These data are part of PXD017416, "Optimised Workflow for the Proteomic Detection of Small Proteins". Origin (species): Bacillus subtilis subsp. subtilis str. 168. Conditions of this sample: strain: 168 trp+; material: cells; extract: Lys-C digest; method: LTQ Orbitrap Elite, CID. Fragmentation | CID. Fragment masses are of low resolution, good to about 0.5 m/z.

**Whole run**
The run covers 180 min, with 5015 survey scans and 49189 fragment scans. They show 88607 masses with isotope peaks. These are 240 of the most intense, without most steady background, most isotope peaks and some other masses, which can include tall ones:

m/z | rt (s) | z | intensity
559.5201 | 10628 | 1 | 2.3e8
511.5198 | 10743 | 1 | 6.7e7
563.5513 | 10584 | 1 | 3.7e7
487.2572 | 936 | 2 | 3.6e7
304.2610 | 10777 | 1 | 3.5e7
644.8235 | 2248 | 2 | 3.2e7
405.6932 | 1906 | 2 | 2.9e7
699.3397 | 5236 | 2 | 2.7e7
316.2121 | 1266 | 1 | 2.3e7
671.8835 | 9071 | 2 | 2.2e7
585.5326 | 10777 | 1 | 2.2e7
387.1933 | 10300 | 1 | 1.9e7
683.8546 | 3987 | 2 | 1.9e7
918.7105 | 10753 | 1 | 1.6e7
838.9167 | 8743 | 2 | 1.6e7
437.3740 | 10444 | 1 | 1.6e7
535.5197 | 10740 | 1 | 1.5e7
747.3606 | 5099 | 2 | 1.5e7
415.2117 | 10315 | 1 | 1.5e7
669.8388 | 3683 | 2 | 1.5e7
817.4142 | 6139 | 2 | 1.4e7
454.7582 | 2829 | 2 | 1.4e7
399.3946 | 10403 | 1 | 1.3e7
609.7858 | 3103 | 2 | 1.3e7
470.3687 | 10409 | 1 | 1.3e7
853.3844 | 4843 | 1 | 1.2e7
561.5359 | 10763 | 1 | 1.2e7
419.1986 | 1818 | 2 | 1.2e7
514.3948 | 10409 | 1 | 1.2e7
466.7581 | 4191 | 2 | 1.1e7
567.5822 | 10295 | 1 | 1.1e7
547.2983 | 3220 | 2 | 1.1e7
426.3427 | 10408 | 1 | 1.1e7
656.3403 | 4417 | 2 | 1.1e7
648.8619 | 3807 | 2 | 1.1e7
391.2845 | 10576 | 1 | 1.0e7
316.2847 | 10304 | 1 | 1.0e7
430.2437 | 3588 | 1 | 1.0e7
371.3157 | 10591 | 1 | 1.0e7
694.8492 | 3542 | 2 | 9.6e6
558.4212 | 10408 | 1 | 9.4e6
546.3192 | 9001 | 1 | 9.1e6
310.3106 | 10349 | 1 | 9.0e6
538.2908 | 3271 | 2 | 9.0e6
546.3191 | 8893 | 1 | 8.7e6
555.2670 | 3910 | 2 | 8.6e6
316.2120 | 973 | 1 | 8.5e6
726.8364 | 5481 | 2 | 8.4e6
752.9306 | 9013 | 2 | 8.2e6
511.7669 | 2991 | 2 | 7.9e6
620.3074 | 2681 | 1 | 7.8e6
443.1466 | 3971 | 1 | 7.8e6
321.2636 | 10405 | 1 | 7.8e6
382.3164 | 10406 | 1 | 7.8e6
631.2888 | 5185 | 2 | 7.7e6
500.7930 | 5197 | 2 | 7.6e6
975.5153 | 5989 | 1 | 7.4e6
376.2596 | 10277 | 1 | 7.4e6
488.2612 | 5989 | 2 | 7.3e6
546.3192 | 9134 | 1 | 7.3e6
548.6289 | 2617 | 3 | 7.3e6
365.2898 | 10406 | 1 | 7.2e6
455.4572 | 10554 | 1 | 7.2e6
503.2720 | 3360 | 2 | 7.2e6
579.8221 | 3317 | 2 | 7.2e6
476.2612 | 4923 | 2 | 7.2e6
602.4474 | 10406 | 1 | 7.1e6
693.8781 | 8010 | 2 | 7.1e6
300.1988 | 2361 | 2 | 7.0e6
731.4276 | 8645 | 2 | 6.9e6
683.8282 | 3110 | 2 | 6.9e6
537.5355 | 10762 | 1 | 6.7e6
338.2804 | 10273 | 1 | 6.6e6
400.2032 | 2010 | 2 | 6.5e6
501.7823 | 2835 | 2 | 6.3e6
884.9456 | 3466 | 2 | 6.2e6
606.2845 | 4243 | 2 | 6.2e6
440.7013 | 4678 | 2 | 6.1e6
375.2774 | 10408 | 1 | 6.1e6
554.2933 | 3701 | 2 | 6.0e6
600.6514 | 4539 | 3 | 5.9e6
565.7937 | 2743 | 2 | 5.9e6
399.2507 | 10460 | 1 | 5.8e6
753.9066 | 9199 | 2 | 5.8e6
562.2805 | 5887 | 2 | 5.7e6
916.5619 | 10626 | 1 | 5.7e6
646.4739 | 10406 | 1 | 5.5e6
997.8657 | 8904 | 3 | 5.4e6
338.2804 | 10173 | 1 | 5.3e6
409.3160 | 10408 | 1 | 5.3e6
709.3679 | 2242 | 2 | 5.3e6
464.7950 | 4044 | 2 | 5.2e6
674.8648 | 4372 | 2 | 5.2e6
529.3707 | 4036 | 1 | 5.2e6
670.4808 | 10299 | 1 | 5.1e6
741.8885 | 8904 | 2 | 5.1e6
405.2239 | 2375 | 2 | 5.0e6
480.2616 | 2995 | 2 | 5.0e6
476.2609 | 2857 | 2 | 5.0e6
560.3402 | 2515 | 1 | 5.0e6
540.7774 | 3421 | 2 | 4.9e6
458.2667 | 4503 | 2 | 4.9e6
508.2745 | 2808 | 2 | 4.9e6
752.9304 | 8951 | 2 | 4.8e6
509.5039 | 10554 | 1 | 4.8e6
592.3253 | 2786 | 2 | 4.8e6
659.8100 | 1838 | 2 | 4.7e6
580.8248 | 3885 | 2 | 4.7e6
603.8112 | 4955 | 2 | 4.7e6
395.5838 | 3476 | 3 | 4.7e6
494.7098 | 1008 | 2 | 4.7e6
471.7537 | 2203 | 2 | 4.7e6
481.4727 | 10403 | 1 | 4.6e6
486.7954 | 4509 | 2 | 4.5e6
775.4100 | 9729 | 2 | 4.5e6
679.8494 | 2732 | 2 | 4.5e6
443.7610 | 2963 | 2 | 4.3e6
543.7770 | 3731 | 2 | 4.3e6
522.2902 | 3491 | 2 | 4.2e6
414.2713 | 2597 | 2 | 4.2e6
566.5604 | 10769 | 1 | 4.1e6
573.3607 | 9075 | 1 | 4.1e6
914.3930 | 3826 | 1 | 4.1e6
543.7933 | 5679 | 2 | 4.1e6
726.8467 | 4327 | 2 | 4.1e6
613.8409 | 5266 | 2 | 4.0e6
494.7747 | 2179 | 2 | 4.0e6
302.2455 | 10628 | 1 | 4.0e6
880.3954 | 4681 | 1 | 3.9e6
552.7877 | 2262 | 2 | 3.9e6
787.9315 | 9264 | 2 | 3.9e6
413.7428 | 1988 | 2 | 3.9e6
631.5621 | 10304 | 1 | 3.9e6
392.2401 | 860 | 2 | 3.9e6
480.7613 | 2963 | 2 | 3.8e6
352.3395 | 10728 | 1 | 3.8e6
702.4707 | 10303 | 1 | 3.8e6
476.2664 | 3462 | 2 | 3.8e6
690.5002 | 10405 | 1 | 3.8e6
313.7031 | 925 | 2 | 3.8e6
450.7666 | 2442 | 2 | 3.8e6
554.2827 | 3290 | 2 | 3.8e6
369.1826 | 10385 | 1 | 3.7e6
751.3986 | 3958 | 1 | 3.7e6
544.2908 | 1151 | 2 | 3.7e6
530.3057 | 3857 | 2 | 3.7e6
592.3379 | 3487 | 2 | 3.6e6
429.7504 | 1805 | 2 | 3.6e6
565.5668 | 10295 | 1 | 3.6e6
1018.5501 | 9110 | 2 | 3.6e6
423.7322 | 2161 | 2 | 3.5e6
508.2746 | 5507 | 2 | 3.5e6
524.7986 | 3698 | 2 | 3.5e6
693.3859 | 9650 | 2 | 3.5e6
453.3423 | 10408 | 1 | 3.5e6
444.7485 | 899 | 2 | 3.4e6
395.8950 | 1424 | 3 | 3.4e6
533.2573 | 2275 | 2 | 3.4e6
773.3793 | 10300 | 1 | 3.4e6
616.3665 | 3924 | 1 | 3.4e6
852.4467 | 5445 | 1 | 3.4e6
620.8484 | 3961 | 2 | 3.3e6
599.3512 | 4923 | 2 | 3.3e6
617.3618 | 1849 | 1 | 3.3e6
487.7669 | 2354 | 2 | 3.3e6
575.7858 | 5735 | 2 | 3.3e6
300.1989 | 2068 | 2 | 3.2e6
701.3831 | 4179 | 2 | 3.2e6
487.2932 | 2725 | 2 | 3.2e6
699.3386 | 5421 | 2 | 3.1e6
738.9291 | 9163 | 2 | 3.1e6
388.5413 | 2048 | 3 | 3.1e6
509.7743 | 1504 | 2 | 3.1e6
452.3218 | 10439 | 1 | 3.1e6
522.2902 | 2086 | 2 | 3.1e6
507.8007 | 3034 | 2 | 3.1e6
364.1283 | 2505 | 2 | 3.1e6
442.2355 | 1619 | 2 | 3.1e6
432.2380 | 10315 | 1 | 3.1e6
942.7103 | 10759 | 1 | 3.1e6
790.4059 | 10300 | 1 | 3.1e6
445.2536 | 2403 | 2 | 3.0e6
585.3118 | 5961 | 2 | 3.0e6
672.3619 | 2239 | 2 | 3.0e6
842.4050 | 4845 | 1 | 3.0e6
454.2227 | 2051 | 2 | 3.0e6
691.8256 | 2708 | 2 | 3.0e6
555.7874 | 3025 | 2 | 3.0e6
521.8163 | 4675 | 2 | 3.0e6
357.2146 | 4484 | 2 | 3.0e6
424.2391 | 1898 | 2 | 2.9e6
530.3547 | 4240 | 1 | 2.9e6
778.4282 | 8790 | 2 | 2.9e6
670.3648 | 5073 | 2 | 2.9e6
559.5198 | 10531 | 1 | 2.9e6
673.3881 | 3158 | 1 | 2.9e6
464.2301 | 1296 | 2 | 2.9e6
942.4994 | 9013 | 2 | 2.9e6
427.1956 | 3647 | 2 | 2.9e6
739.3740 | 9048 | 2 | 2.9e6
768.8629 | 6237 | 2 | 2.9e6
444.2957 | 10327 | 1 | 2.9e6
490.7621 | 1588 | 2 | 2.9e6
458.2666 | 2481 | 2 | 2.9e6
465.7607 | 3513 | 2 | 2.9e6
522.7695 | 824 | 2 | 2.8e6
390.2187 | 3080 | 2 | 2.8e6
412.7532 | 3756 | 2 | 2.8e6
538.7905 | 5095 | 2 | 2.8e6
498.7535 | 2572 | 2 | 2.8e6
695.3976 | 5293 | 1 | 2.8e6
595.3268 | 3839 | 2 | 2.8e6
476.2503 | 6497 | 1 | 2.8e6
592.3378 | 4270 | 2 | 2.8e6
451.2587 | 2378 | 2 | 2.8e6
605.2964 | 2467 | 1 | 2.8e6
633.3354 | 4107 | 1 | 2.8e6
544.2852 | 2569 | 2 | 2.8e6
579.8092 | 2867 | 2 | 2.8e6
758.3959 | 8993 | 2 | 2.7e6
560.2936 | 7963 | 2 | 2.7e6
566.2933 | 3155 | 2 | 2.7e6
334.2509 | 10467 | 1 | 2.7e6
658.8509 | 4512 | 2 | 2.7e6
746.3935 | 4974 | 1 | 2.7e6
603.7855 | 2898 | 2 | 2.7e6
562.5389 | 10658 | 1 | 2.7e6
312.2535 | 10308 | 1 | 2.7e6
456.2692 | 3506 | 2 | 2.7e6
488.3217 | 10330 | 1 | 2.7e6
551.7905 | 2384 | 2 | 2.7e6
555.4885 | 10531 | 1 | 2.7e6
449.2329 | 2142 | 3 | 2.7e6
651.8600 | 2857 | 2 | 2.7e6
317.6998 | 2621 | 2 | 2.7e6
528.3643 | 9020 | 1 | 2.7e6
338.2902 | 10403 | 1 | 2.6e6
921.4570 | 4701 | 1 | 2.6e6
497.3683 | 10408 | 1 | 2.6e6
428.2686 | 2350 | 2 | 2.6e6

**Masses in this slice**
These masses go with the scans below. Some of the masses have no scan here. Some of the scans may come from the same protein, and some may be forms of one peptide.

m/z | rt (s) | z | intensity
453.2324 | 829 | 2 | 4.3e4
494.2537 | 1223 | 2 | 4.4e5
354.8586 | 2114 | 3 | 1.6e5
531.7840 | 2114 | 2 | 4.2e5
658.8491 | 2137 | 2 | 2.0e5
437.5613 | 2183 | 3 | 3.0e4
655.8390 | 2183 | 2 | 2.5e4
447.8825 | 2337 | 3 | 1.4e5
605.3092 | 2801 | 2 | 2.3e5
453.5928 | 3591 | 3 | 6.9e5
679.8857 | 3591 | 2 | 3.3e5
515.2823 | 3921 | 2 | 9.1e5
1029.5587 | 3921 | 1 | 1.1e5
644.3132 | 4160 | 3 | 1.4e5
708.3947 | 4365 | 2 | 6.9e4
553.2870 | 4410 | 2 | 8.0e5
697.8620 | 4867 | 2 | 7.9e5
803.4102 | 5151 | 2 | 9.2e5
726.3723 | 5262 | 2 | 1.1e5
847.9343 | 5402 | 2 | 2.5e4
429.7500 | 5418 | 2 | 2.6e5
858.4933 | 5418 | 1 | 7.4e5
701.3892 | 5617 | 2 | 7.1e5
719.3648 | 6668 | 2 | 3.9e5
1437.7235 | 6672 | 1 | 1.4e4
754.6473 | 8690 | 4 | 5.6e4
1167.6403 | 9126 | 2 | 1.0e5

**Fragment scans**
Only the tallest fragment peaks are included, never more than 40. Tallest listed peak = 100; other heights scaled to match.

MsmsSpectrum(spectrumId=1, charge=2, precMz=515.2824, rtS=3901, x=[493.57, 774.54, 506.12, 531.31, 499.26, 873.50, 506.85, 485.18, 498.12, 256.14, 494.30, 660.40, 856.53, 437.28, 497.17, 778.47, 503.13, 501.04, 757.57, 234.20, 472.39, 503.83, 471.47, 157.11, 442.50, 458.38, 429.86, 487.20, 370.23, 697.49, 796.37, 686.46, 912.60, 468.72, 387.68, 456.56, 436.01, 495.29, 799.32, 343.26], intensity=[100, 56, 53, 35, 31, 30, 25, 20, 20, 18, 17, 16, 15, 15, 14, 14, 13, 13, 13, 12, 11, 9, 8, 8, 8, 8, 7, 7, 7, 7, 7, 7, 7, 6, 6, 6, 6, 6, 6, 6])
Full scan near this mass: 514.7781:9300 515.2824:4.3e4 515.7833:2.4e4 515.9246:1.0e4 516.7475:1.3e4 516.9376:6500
Peptide call: [+43.0058]-LVNEPTVSK
Assignment confidence: probable
From: Phosphoenolpyruvate-protein phosphotransferase (ptsI, P08838)
Peak labels: y(2) (234.20), y(5) (531.31), y(6) (660.40), y(7) (774.54), y(7)++ (387.68), y(8) (873.50), y(8)++ (437.28), b(1) (157.11), b(2) (256.14), b(3) (370.23), b(4) (499.26), b(6) (697.49), b(7) (796.37), y(8)-NH3 (856.53), b(7)-H2O (778.47), parent-H2O++ (506.12)

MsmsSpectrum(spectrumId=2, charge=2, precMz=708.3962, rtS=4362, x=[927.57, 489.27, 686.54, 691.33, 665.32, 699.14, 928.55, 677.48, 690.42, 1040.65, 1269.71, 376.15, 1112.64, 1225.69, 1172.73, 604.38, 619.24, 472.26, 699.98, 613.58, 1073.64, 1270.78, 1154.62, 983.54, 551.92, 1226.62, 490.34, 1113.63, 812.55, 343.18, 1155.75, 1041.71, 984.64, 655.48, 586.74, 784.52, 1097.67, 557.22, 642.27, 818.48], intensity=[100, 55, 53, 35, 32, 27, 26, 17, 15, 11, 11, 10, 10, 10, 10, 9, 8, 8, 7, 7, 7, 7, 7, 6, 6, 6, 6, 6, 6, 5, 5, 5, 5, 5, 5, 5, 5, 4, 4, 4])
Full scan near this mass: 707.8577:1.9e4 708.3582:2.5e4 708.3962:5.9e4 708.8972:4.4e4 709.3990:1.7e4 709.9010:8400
Peptide call: [+57.0215]-SVVVRTLDIGGDK
Assignment confidence: favoured
From: Phosphoenolpyruvate-protein phosphotransferase (ptsI, P08838), if the peptide is right
Peak labels: y(4) (376.15), y(5) (489.27), y(6) (604.38), y(8) (818.48), y(10) (1073.64), y(11) (1172.73), b(3) (343.18), b(7) (812.55), b(8) (927.57), b(9) (1040.65), b(10) (1097.67), b(12) (1269.71), y(5)-NH3 (472.26), a(7) (784.52), parent-H2O++ (699.14), y(5) isotope (490.34), b(8) isotope (928.55), b(9) isotope (1041.71), b(12) isotope (1270.78)

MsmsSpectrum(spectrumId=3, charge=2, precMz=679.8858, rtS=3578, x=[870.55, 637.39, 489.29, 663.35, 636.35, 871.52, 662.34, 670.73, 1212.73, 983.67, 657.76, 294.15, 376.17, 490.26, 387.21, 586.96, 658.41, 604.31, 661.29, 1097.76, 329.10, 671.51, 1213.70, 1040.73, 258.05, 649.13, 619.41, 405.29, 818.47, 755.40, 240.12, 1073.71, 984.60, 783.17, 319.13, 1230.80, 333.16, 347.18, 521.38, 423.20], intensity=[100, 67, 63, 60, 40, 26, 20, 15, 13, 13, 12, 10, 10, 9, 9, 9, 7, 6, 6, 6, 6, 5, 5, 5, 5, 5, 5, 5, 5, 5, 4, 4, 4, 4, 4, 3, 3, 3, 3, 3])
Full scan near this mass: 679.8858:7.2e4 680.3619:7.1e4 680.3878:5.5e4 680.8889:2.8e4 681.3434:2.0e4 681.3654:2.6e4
Peptide call: SVVVRTLDIGGDK
Assignment confidence: secure
From: Phosphoenolpyruvate-protein phosphotransferase (ptsI, P08838)
Peak labels: y(3) (319.13), y(4) (376.17), y(5) (489.29), y(6) (604.31), y(8) (818.47), y(10) (1073.71), y(11)++ (586.96), y(12)++ (636.35), b(7) (755.40), b(8) (870.55), b(9) (983.67), b(10) (1040.73), b(11) (1097.76), b(12) (1212.73), parent-H2O++ (670.73), y(5) isotope (490.26), b(8) isotope (871.52), b(9) isotope (984.60), b(12) isotope (1213.70)

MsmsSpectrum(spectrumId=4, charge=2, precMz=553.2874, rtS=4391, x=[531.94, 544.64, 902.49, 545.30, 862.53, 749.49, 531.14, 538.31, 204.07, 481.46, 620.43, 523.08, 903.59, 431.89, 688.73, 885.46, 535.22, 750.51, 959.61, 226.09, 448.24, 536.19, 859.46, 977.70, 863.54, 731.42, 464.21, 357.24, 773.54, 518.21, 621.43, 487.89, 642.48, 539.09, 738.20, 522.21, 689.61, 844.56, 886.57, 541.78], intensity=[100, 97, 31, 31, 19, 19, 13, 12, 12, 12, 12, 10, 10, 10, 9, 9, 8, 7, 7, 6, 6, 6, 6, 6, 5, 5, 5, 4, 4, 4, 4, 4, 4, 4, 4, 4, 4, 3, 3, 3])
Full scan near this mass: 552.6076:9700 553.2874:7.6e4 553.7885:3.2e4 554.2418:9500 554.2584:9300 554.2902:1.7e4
Peptide call: [+43.0058]-TVLERMEGK
Assignment confidence: probable
From: Phosphoenolpyruvate-protein phosphotransferase (ptsI, P08838)
Peak labels: y(2) (204.07), y(4) (464.21), y(5) (620.43), y(6) (749.49), y(7) (862.53), y(7)++ (431.89), y(8)++ (481.46), b(3) (357.24), b(5) (642.48), b(6) (773.54), b(7) (902.49), b(8) (959.61), y(6)-H2O (731.42), y(7)-H2O (844.56), b(2)-H2O (226.09), b(7)-NH3 (885.46), parent-H2O++ (544.64), y(5) isotope (621.43), y(6) isotope (750.51), y(7) isotope (863.54), b(7)-NH3 isotope (886.57), b(7) isotope (903.59)

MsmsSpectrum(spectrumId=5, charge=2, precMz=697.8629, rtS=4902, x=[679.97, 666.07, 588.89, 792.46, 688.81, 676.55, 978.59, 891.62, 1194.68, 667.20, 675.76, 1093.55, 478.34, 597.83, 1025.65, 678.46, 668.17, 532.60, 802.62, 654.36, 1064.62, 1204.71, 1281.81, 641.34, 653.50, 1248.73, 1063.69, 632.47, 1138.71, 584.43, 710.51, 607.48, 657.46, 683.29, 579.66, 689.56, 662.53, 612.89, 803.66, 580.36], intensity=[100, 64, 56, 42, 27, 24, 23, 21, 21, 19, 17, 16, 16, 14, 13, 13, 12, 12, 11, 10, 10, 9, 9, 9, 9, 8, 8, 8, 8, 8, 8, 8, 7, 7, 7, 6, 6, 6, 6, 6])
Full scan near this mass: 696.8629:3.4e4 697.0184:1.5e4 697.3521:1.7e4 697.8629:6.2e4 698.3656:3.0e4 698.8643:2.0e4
Peptide call: ISTDSVNAEFALK
Assignment confidence: secure
From: Phosphoenolpyruvate-protein phosphotransferase (ptsI, P08838)
Peak labels: y(4) (478.34), y(5) (607.48), y(6) (678.46), y(7) (792.46), y(8) (891.62), y(9) (978.59), y(10) (1093.55), y(11) (1194.68), y(11)++ (597.83), y(12) (1281.81), y(12)++ (641.34), b(10) (1064.62), b(12) (1248.73), y(11)-H2O++ (588.89), y(12)-H2O++ (632.47), parent-H2O++ (688.81)

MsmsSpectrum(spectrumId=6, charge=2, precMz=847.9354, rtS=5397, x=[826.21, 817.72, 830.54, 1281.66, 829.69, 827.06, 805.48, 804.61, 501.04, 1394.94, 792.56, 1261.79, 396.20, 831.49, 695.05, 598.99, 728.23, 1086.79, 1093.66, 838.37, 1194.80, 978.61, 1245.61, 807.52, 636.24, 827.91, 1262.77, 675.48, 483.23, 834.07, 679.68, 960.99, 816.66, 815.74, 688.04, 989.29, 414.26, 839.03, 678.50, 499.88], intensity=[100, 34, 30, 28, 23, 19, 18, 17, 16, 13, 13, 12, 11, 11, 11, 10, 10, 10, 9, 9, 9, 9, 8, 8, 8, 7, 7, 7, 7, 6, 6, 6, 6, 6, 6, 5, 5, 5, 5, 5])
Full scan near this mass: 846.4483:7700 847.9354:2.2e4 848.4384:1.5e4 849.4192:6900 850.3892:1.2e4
Relative to scan 5, the neutral mass is about 300.14 Da heavier. The peaks in common include that scan's y(6), y(7), y(9), y(10), y(11) and y(12).
Peptide call: [+43.0058]-EKISTDSVNAEFALK
Assignment confidence: favoured
Close rivals: EK[+43.0058]ISTDSVNAEFALK [outside chance]
Same sequence; the site is what is uncertain.
From: Phosphoenolpyruvate-protein phosphotransferase (ptsI, P08838)
Peak labels (first sequence): y(6) (678.50), y(7) (792.56), y(9) (978.61), y(10) (1093.66), y(11) (1194.80), y(12) (1281.66), y(13) (1394.94), b(3) (414.26), b(7) (804.61), b(3)-H2O (396.20), b(4)-H2O (483.23), parent-H2O++ (839.03)

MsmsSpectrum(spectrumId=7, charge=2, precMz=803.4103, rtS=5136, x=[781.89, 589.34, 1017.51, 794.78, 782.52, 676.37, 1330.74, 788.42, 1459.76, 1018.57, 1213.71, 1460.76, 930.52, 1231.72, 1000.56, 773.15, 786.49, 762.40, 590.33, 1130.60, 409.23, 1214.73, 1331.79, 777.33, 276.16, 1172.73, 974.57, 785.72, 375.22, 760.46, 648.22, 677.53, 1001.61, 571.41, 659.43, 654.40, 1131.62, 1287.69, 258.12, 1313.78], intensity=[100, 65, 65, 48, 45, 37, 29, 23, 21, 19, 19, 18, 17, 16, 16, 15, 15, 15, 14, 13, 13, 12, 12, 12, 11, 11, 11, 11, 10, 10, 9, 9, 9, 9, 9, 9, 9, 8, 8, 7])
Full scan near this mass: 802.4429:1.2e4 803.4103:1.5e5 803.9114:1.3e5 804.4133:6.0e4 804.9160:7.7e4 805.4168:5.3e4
Peptide call: [+43.0058]-AYRLEEPDLTVEK
Assignment confidence: favoured
From: Phosphoenolpyruvate-protein phosphotransferase (ptsI, P08838), if the peptide is right
Peak labels: y(2) (276.16), y(3) (375.22), y(5) (589.34), y(8) (930.52), y(10) (1172.73), b(5) (676.37), b(8) (1017.51), b(9) (1130.60), b(10) (1231.72), b(11) (1330.74), b(12) (1459.76), y(2)-H2O (258.12), y(5)-H2O (571.41), b(5)-NH3 (659.43), b(6)-NH3 (788.42), b(8)-NH3 (1000.56), b(10)-H2O (1213.71), b(11)-NH3 (1313.78), parent-H2O++ (794.78), y(5) isotope (590.33), b(5) isotope (677.53), b(8)-NH3 isotope (1001.61), b(8) isotope (1018.57), b(9) isotope (1131.62), b(10)-H2O isotope (1214.73), b(11) isotope (1331.79), b(12) isotope (1460.76)

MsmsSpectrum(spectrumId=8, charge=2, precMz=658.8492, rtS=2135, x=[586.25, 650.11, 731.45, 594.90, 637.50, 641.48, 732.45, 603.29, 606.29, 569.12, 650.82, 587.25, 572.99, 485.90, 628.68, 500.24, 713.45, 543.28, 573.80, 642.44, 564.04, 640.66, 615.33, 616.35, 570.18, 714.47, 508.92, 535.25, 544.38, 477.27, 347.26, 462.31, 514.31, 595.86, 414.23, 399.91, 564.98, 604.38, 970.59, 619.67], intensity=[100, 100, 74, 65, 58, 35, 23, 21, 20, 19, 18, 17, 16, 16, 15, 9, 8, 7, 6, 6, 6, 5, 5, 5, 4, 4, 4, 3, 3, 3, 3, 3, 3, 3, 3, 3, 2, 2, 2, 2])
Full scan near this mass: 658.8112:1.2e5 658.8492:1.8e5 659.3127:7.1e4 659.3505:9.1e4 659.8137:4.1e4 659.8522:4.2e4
Peptide call: [+43.0058]-ERAADIRDVTK
Assignment confidence: uncertain
From: Phosphoenolpyruvate-protein phosphotransferase (ptsI, P08838), if the peptide is right
Peak labels: y(3) (347.26), y(4) (462.31), y(6) (731.45), y(10)++ (572.99), b(5) (586.25), y(6)-H2O (713.45), b(5)-NH3 (569.12), b(8)++ or y(9)-H2O++ (485.90), parent-H2O++ (650.11), parent-NH3++ (650.82), b(5)-NH3 isotope (570.18), b(5) isotope (587.25), y(6) isotope (732.45)

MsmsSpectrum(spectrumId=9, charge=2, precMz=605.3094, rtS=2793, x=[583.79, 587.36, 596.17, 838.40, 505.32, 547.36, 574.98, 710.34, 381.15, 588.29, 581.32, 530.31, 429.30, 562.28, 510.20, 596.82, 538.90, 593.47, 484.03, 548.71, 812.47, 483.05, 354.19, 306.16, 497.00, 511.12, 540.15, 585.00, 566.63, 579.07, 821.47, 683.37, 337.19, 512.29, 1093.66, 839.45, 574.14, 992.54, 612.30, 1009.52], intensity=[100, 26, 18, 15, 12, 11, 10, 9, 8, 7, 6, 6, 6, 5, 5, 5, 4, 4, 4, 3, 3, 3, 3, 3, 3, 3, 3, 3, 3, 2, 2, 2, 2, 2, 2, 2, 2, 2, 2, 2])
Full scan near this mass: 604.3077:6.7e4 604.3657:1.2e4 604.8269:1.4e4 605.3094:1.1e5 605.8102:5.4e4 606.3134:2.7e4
Peptide call: no reliable match

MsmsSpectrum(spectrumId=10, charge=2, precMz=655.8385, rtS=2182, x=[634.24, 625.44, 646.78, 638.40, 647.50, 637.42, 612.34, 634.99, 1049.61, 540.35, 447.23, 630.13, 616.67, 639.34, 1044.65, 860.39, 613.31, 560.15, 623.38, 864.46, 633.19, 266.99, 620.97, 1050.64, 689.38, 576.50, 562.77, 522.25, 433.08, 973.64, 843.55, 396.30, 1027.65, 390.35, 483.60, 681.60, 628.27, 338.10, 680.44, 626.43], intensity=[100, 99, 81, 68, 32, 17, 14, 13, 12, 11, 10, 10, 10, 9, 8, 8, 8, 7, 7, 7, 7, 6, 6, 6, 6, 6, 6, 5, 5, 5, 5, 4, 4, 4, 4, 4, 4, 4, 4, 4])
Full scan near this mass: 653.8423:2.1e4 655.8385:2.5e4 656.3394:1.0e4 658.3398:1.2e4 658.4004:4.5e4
Peptide call: EHALK[+43.0058]ELGQDK
Assignment confidence: probable
From: Phosphoenolpyruvate-protein phosphotransferase (ptsI, P08838)
Peak labels: y(3) (390.35), y(4) (447.23), y(6) (689.38), y(7) (860.39), y(8) (973.64), y(9) (1044.65), b(2) (266.99), b(3) (338.10), b(7) (864.46), b(9) (1049.61), y(7)-NH3 (843.55), y(9)-NH3 (1027.65), parent-H2O++ (646.78), b(9) isotope (1050.64)

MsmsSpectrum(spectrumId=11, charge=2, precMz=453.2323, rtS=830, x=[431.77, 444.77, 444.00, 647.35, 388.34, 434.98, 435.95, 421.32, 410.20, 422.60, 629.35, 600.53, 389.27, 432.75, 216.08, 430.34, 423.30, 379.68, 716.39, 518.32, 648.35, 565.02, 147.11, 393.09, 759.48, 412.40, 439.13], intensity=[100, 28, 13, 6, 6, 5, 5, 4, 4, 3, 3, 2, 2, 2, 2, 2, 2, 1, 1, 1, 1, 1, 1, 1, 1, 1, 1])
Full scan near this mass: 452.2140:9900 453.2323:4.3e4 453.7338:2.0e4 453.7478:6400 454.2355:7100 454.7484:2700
Peptide call: [+43.0058]-SKEELEK
Assignment confidence: favoured
Close rivals: SK[+43.0058]EELEK [outside chance]
Same sequence; the site is what is uncertain.
From: Phosphoenolpyruvate-protein phosphotransferase (ptsI, P08838) (or a close relative)
Peak labels (first sequence): y(1) (147.11), y(5) (647.35), y(5)-H2O (629.35), parent-H2O++ (444.00), y(5) isotope (648.35)

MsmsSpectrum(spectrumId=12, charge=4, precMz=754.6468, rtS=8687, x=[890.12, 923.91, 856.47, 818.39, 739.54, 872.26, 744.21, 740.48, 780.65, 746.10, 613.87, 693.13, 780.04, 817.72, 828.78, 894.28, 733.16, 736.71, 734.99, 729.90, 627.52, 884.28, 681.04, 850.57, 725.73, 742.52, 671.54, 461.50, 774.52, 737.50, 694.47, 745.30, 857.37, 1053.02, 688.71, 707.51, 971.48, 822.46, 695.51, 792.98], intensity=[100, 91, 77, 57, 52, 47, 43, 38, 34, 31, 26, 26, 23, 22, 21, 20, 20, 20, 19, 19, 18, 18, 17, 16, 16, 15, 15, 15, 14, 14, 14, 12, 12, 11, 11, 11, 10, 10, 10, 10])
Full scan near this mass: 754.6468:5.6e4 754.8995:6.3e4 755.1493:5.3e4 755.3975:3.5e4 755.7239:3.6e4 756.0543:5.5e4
Peptide call: [+43.0058]-GFTTDIGGRTSHSAIMARSLEIPAVVGTK
Assignment confidence: uncertain
From: Phosphoenolpyruvate-protein phosphotransferase (ptsI, P08838), if the peptide is right
Peak labels: y(7) (671.54), y(14)++ (736.71), y(15)++ (792.98), y(16)++ (828.78), y(17)++ (872.26), y(18)+++ (627.52), y(25)+++ (856.47), y(26)+++ (890.12), b(13)++ (681.04), y(27)+++ or b(27)+++ (923.91)

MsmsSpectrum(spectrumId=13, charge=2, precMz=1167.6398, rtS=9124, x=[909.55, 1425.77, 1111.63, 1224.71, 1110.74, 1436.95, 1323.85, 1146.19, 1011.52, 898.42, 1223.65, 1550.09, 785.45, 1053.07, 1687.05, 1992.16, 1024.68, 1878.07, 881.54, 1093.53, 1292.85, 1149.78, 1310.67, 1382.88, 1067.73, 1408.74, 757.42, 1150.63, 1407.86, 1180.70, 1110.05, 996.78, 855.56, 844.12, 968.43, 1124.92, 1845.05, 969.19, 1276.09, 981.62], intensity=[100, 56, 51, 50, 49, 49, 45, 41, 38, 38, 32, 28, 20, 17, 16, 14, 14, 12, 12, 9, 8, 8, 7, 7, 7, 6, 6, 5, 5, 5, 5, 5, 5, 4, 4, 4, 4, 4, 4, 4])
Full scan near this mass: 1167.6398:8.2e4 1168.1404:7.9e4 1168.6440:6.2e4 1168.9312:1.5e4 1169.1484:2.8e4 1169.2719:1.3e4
Peptide call: [+43.0058]-ADIFSAHLLVLSDPELLNPVK
Assignment confidence: favoured
From: Phosphoenolpyruvate-protein phosphotransferase (ptsI, P08838), if the peptide is right
Peak labels: y(8) (909.55), y(9) (1024.68), y(10) (1111.63), y(11) (1224.71), y(12) (1323.85), y(13) (1436.95), y(14) (1550.09), y(15) (1687.05), y(15)++ (844.12), y(17) (1845.05), y(18) (1992.16), y(19)++ (1053.07), b(7) (785.45), b(8) (898.42), b(9) (1011.52), b(11) (1223.65), b(12) (1310.67), b(13) (1425.77), b(17) (1878.07), b(8)-NH3 (881.54), b(12)-H2O (1292.85), b(13)-H2O (1407.86), b(13)-NH3 (1408.74), a(7) (757.42), y(10)-H2O or b(10)-NH3 (1093.53), b(10) or y(20)++ (1110.74)

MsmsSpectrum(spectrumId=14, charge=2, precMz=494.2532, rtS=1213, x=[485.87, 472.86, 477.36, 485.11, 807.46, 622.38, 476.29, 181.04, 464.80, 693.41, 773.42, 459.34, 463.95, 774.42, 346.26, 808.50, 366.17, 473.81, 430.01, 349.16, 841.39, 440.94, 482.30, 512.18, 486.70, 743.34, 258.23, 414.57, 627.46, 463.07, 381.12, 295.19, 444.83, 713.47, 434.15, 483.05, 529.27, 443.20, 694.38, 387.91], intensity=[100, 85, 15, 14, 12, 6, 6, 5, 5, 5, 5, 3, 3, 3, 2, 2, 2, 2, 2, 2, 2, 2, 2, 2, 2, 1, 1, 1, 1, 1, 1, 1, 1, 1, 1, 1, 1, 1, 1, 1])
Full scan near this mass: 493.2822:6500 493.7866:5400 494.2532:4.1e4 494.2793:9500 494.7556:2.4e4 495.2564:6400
Peptide call: [+43.0058]-HNAYLAQK
Assignment confidence: probable
From: Phosphoenolpyruvate-protein phosphotransferase (ptsI, P08838)
Peak labels: y(3) (346.26), y(4) (459.34), y(5) (622.38), y(6) (693.41), y(7) (807.46), b(1) (181.04), parent-H2O++ (485.11), y(6) isotope (694.38), y(7) isotope (808.50)

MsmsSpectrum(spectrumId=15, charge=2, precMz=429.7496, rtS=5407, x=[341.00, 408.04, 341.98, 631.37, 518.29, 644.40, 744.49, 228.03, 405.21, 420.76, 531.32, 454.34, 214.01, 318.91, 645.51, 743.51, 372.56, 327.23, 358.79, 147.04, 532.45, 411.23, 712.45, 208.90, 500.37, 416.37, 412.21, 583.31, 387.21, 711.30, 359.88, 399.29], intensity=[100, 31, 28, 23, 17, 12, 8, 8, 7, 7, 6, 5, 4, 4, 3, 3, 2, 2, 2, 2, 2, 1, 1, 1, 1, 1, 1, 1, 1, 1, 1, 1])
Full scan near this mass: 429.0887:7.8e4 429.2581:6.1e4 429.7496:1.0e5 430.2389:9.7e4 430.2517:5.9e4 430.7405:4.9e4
Peptide call: [+43.0058]-AILLEEK
Assignment confidence: probable
From: Phosphoenolpyruvate-protein phosphotransferase (ptsI, P08838)
Peak labels: y(3) (405.21), y(4) (518.29), y(5) (631.37), y(6) (744.49), b(2) (228.03), b(4) (454.34), b(5) (583.31), parent-H2O++ (420.76)

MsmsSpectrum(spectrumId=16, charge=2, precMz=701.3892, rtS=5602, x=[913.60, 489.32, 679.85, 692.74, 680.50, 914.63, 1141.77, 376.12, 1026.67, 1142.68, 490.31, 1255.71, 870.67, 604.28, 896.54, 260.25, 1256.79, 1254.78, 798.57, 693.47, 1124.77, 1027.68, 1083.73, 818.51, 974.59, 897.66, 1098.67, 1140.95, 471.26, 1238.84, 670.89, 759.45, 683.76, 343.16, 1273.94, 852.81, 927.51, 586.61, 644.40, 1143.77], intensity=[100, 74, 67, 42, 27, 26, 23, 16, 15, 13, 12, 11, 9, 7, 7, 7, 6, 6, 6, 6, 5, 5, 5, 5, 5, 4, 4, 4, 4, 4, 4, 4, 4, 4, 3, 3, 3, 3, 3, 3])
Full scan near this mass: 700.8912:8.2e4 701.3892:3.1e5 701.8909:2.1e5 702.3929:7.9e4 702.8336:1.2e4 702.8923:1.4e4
Against scan 3, the neutral mass is about 43.01 Da heavier. Recurring here: scan 3's y(4), y(5), y(6) and y(8). Shifted by that mass: scan 3's b(7) to 798.57, b(8) to 913.60, b(9) to 1026.67, b(10) to 1083.73, b(12) to 1255.71.
Peptide call: [+43.0058]-SVVVRTLDIGGDK
Assignment confidence: favoured
From: Phosphoenolpyruvate-protein phosphotransferase (ptsI, P08838), if the peptide is right
Peak labels: y(4) (376.12), y(5) (489.32), y(6) (604.28), y(8) (818.51), y(9) (974.59), b(7) (798.57), b(8) (913.60), b(9) (1026.67), b(10) (1083.73), b(12) (1255.71), y(5)-H2O (471.26), y(12)-NH3 (1254.78), b(8)-NH3 (896.54), b(12)-NH3 (1238.84), parent-H2O++ (692.74), y(5) isotope (490.31), b(8)-NH3 isotope (897.66), b(8) isotope (914.63), b(9) isotope (1027.68), b(12) isotope (1256.79)

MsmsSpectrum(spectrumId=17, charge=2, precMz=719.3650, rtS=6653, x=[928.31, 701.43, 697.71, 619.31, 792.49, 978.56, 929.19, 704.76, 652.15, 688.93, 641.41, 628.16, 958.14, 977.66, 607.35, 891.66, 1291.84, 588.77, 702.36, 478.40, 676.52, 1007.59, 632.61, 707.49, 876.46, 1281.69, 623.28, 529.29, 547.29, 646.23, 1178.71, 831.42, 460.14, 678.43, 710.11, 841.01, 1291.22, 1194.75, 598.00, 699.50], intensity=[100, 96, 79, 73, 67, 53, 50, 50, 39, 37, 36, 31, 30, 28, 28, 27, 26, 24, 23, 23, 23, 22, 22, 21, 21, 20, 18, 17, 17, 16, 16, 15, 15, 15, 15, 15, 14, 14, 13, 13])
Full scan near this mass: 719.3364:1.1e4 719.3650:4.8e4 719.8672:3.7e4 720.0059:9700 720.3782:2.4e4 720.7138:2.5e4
Compared with scan 5, this peptide measures about 43.00 Da heavier. Recurring here: scan 5's y(6), y(7), y(8), y(9), y(11), y(11)++, y(12) and y(12)++. Shifted by that mass: that scan's b(12) to 1291.84.
Peptide call: [+43.0058]-ISTDSVNAEFALK
Assignment confidence: probable
From: Phosphoenolpyruvate-protein phosphotransferase (ptsI, P08838)
Peak labels: y(4) (478.40), y(5) (607.35), y(6) (678.43), y(7) (792.49), y(8) (891.66), y(9) (978.56), y(11) (1194.75), y(11)++ (598.00), y(12) (1281.69), y(12)++ (641.41), b(4) (460.14), b(5) (547.29), b(6) (646.23), b(8) (831.42), b(11) (1178.71), b(12) (1291.84), y(12)-H2O++ (632.61), b(5)-H2O (529.29)

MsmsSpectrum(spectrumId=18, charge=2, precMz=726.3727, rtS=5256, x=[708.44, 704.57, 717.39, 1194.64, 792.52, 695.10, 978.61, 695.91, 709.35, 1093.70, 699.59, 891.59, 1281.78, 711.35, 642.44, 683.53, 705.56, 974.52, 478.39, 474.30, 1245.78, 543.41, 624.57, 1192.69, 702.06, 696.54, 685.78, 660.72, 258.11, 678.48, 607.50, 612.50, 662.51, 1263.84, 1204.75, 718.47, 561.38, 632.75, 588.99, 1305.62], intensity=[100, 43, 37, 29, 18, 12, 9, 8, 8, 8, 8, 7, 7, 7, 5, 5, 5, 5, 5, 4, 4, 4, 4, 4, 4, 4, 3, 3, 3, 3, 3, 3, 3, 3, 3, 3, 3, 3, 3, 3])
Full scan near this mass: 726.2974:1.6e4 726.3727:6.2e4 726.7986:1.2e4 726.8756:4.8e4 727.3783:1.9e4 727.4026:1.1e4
Against scan 5, the neutral mass is about 57.02 Da heavier. Shared peaks include scan 5's y(5), y(6), y(7), y(8), y(9), y(10), y(11) and y(12). Shifted by that mass: scan 5's b(12) to 1305.62.
Peptide call: [+57.0215]-ISTDSVNAEFALK
Assignment confidence: probable
From: Phosphoenolpyruvate-protein phosphotransferase (ptsI, P08838)
Peak labels: y(4) (478.39), y(5) (607.50), y(6) (678.48), y(7) (792.52), y(8) (891.59), y(9) (978.61), y(10) (1093.70), y(11) (1194.64), y(12) (1281.78), b(2) (258.11), b(4) (474.30), b(5) (561.38), b(9) (974.52), b(11) (1192.69), b(12) (1305.62), y(12)-H2O (1263.84), b(5)-H2O (543.41), b(6)-H2O (642.44), parent-H2O++ (717.39)

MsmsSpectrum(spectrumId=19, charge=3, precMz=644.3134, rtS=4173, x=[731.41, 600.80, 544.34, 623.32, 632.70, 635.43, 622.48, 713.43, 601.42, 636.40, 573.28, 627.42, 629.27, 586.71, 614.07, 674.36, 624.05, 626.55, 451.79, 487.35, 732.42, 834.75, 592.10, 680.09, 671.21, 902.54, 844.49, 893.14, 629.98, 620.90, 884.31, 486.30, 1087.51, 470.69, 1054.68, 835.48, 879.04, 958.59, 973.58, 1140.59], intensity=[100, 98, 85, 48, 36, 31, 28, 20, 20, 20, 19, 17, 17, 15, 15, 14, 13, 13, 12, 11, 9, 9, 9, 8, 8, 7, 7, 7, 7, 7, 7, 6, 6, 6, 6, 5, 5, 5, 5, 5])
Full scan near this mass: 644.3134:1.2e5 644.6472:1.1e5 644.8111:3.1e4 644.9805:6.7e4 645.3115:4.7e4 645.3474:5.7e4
Peptide call: [+43.0058]-DGHHVELAANIGTPDDVK
Assignment confidence: outside chance
From: Phosphoenolpyruvate-protein phosphotransferase (ptsI, P08838), if the peptide is right
Peak labels: y(5) (573.28), y(6) (674.36), y(7) (731.41), y(8) (844.49), y(9) (958.59), b(8) (902.54), b(8)++ (451.79), b(9) (973.58), b(9)++ (487.35), b(10) (1087.51), b(10)++ (544.34), b(11)++ (600.80), b(12)++ (629.27), b(13)++ (680.09), b(17)++ (893.14), y(7)-H2O (713.43), b(11)-H2O++ or y(17)+++ (592.10), y(7) isotope (732.42)

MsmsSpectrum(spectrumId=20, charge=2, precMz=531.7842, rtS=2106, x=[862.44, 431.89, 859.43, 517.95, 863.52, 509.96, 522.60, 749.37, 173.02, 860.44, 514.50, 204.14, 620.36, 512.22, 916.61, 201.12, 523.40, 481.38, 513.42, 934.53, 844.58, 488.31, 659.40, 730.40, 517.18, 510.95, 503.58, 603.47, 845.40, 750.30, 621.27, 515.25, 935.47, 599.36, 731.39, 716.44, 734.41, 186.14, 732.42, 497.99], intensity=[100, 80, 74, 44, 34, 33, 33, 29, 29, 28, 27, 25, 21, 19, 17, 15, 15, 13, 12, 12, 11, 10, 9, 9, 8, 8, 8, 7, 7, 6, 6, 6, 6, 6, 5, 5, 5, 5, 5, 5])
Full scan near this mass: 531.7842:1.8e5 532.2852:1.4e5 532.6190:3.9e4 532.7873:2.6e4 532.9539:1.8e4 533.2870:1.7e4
Against scan 4, the neutral mass is about 43.01 Da lighter. The peaks in common include scan 4's y(2), y(5), y(6), y(7), y(7)++ and y(8)++. Moved by the same mass: that scan's b(5) to 599.36, b(6) to 730.40, b(7) to 859.43, b(8) to 916.61.
Peptide call: TVLERMEGK
Assignment confidence: secure
From: Phosphoenolpyruvate-protein phosphotransferase (ptsI, P08838)
Peak labels: y(2) (204.14), y(5) (620.36), y(6) (749.37), y(7) (862.44), y(7)++ (431.89), y(8)++ (481.38), b(2) (201.12), b(5) (599.36), b(6) (730.40), b(7) (859.43), b(8) (916.61), y(2)-H2O (186.14), a(2) (173.02), parent-H2O++ (522.60), y(5) isotope (621.27), y(6) isotope (750.30), b(7) isotope (860.44), y(7) isotope (863.52)

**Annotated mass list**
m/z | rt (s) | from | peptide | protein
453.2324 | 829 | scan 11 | [+43.0058]-SKEELEK (site uncertain) | ptsI (or a close relative)
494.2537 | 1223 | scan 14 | [+43.0058]-HNAYLAQK | ptsI
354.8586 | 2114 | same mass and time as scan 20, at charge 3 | TVLERMEGK | ptsI
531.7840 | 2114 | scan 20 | TVLERMEGK | ptsI
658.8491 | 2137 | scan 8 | [+43.0058]-ERAADIRDVTK (only a guess) | ptsI, if the peptide is right
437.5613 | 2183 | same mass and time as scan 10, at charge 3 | EHALK[+43.0058]ELGQDK | ptsI
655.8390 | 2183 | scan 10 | EHALK[+43.0058]ELGQDK | ptsI
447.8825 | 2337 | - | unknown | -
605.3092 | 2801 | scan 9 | unknown | -
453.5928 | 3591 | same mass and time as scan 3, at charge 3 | SVVVRTLDIGGDK | ptsI
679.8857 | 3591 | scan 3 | SVVVRTLDIGGDK | ptsI
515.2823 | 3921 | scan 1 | [+43.0058]-LVNEPTVSK | ptsI
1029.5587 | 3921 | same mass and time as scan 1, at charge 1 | [+43.0058]-LVNEPTVSK | ptsI
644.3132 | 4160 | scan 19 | [+43.0058]-DGHHVELAANIGTPDDVK (only a guess) | ptsI, if the peptide is right
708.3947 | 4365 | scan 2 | [+57.0215]-SVVVRTLDIGGDK (uncertain) | ptsI, if the peptide is right
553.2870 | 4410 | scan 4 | [+43.0058]-TVLERMEGK | ptsI
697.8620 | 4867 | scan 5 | ISTDSVNAEFALK | ptsI
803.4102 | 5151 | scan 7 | [+43.0058]-AYRLEEPDLTVEK (uncertain) | ptsI, if the peptide is right
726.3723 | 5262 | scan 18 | [+57.0215]-ISTDSVNAEFALK | ptsI
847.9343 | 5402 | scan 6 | [+43.0058]-EKISTDSVNAEFALK (site uncertain) | ptsI
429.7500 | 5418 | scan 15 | [+43.0058]-AILLEEK | ptsI
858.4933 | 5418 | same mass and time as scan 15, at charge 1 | [+43.0058]-AILLEEK | ptsI
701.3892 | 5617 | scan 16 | [+43.0058]-SVVVRTLDIGGDK (uncertain) | ptsI, if the peptide is right
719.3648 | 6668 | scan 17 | [+43.0058]-ISTDSVNAEFALK | ptsI
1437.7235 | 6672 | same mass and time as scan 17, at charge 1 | [+43.0058]-ISTDSVNAEFALK | ptsI
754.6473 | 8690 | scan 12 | [+43.0058]-GFTTDIGGRTSHSAIMARSLEIPAVVGTK (uncertain) | ptsI, if the peptide is right
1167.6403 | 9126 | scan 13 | [+43.0058]-ADIFSAHLLVLSDPELLNPVK (uncertain) | ptsI, if the peptide is right

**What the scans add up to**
- Scans 1, 3, 4, 5, 6, 10, 11, 14, 15, 17, 18 and 20: 9 peptides of Phosphoenolpyruvate-protein phosphotransferase (ptsI, P08838). These scans cover residues 50-56, 59-69, 91-105, 243-250, 256-264, 319-340 and 404-410 of its 570 residues. 1 of the peptides could also come from a close relative. Scans 2, 7, 8, 12, 13, 16 and 19 may belong here too.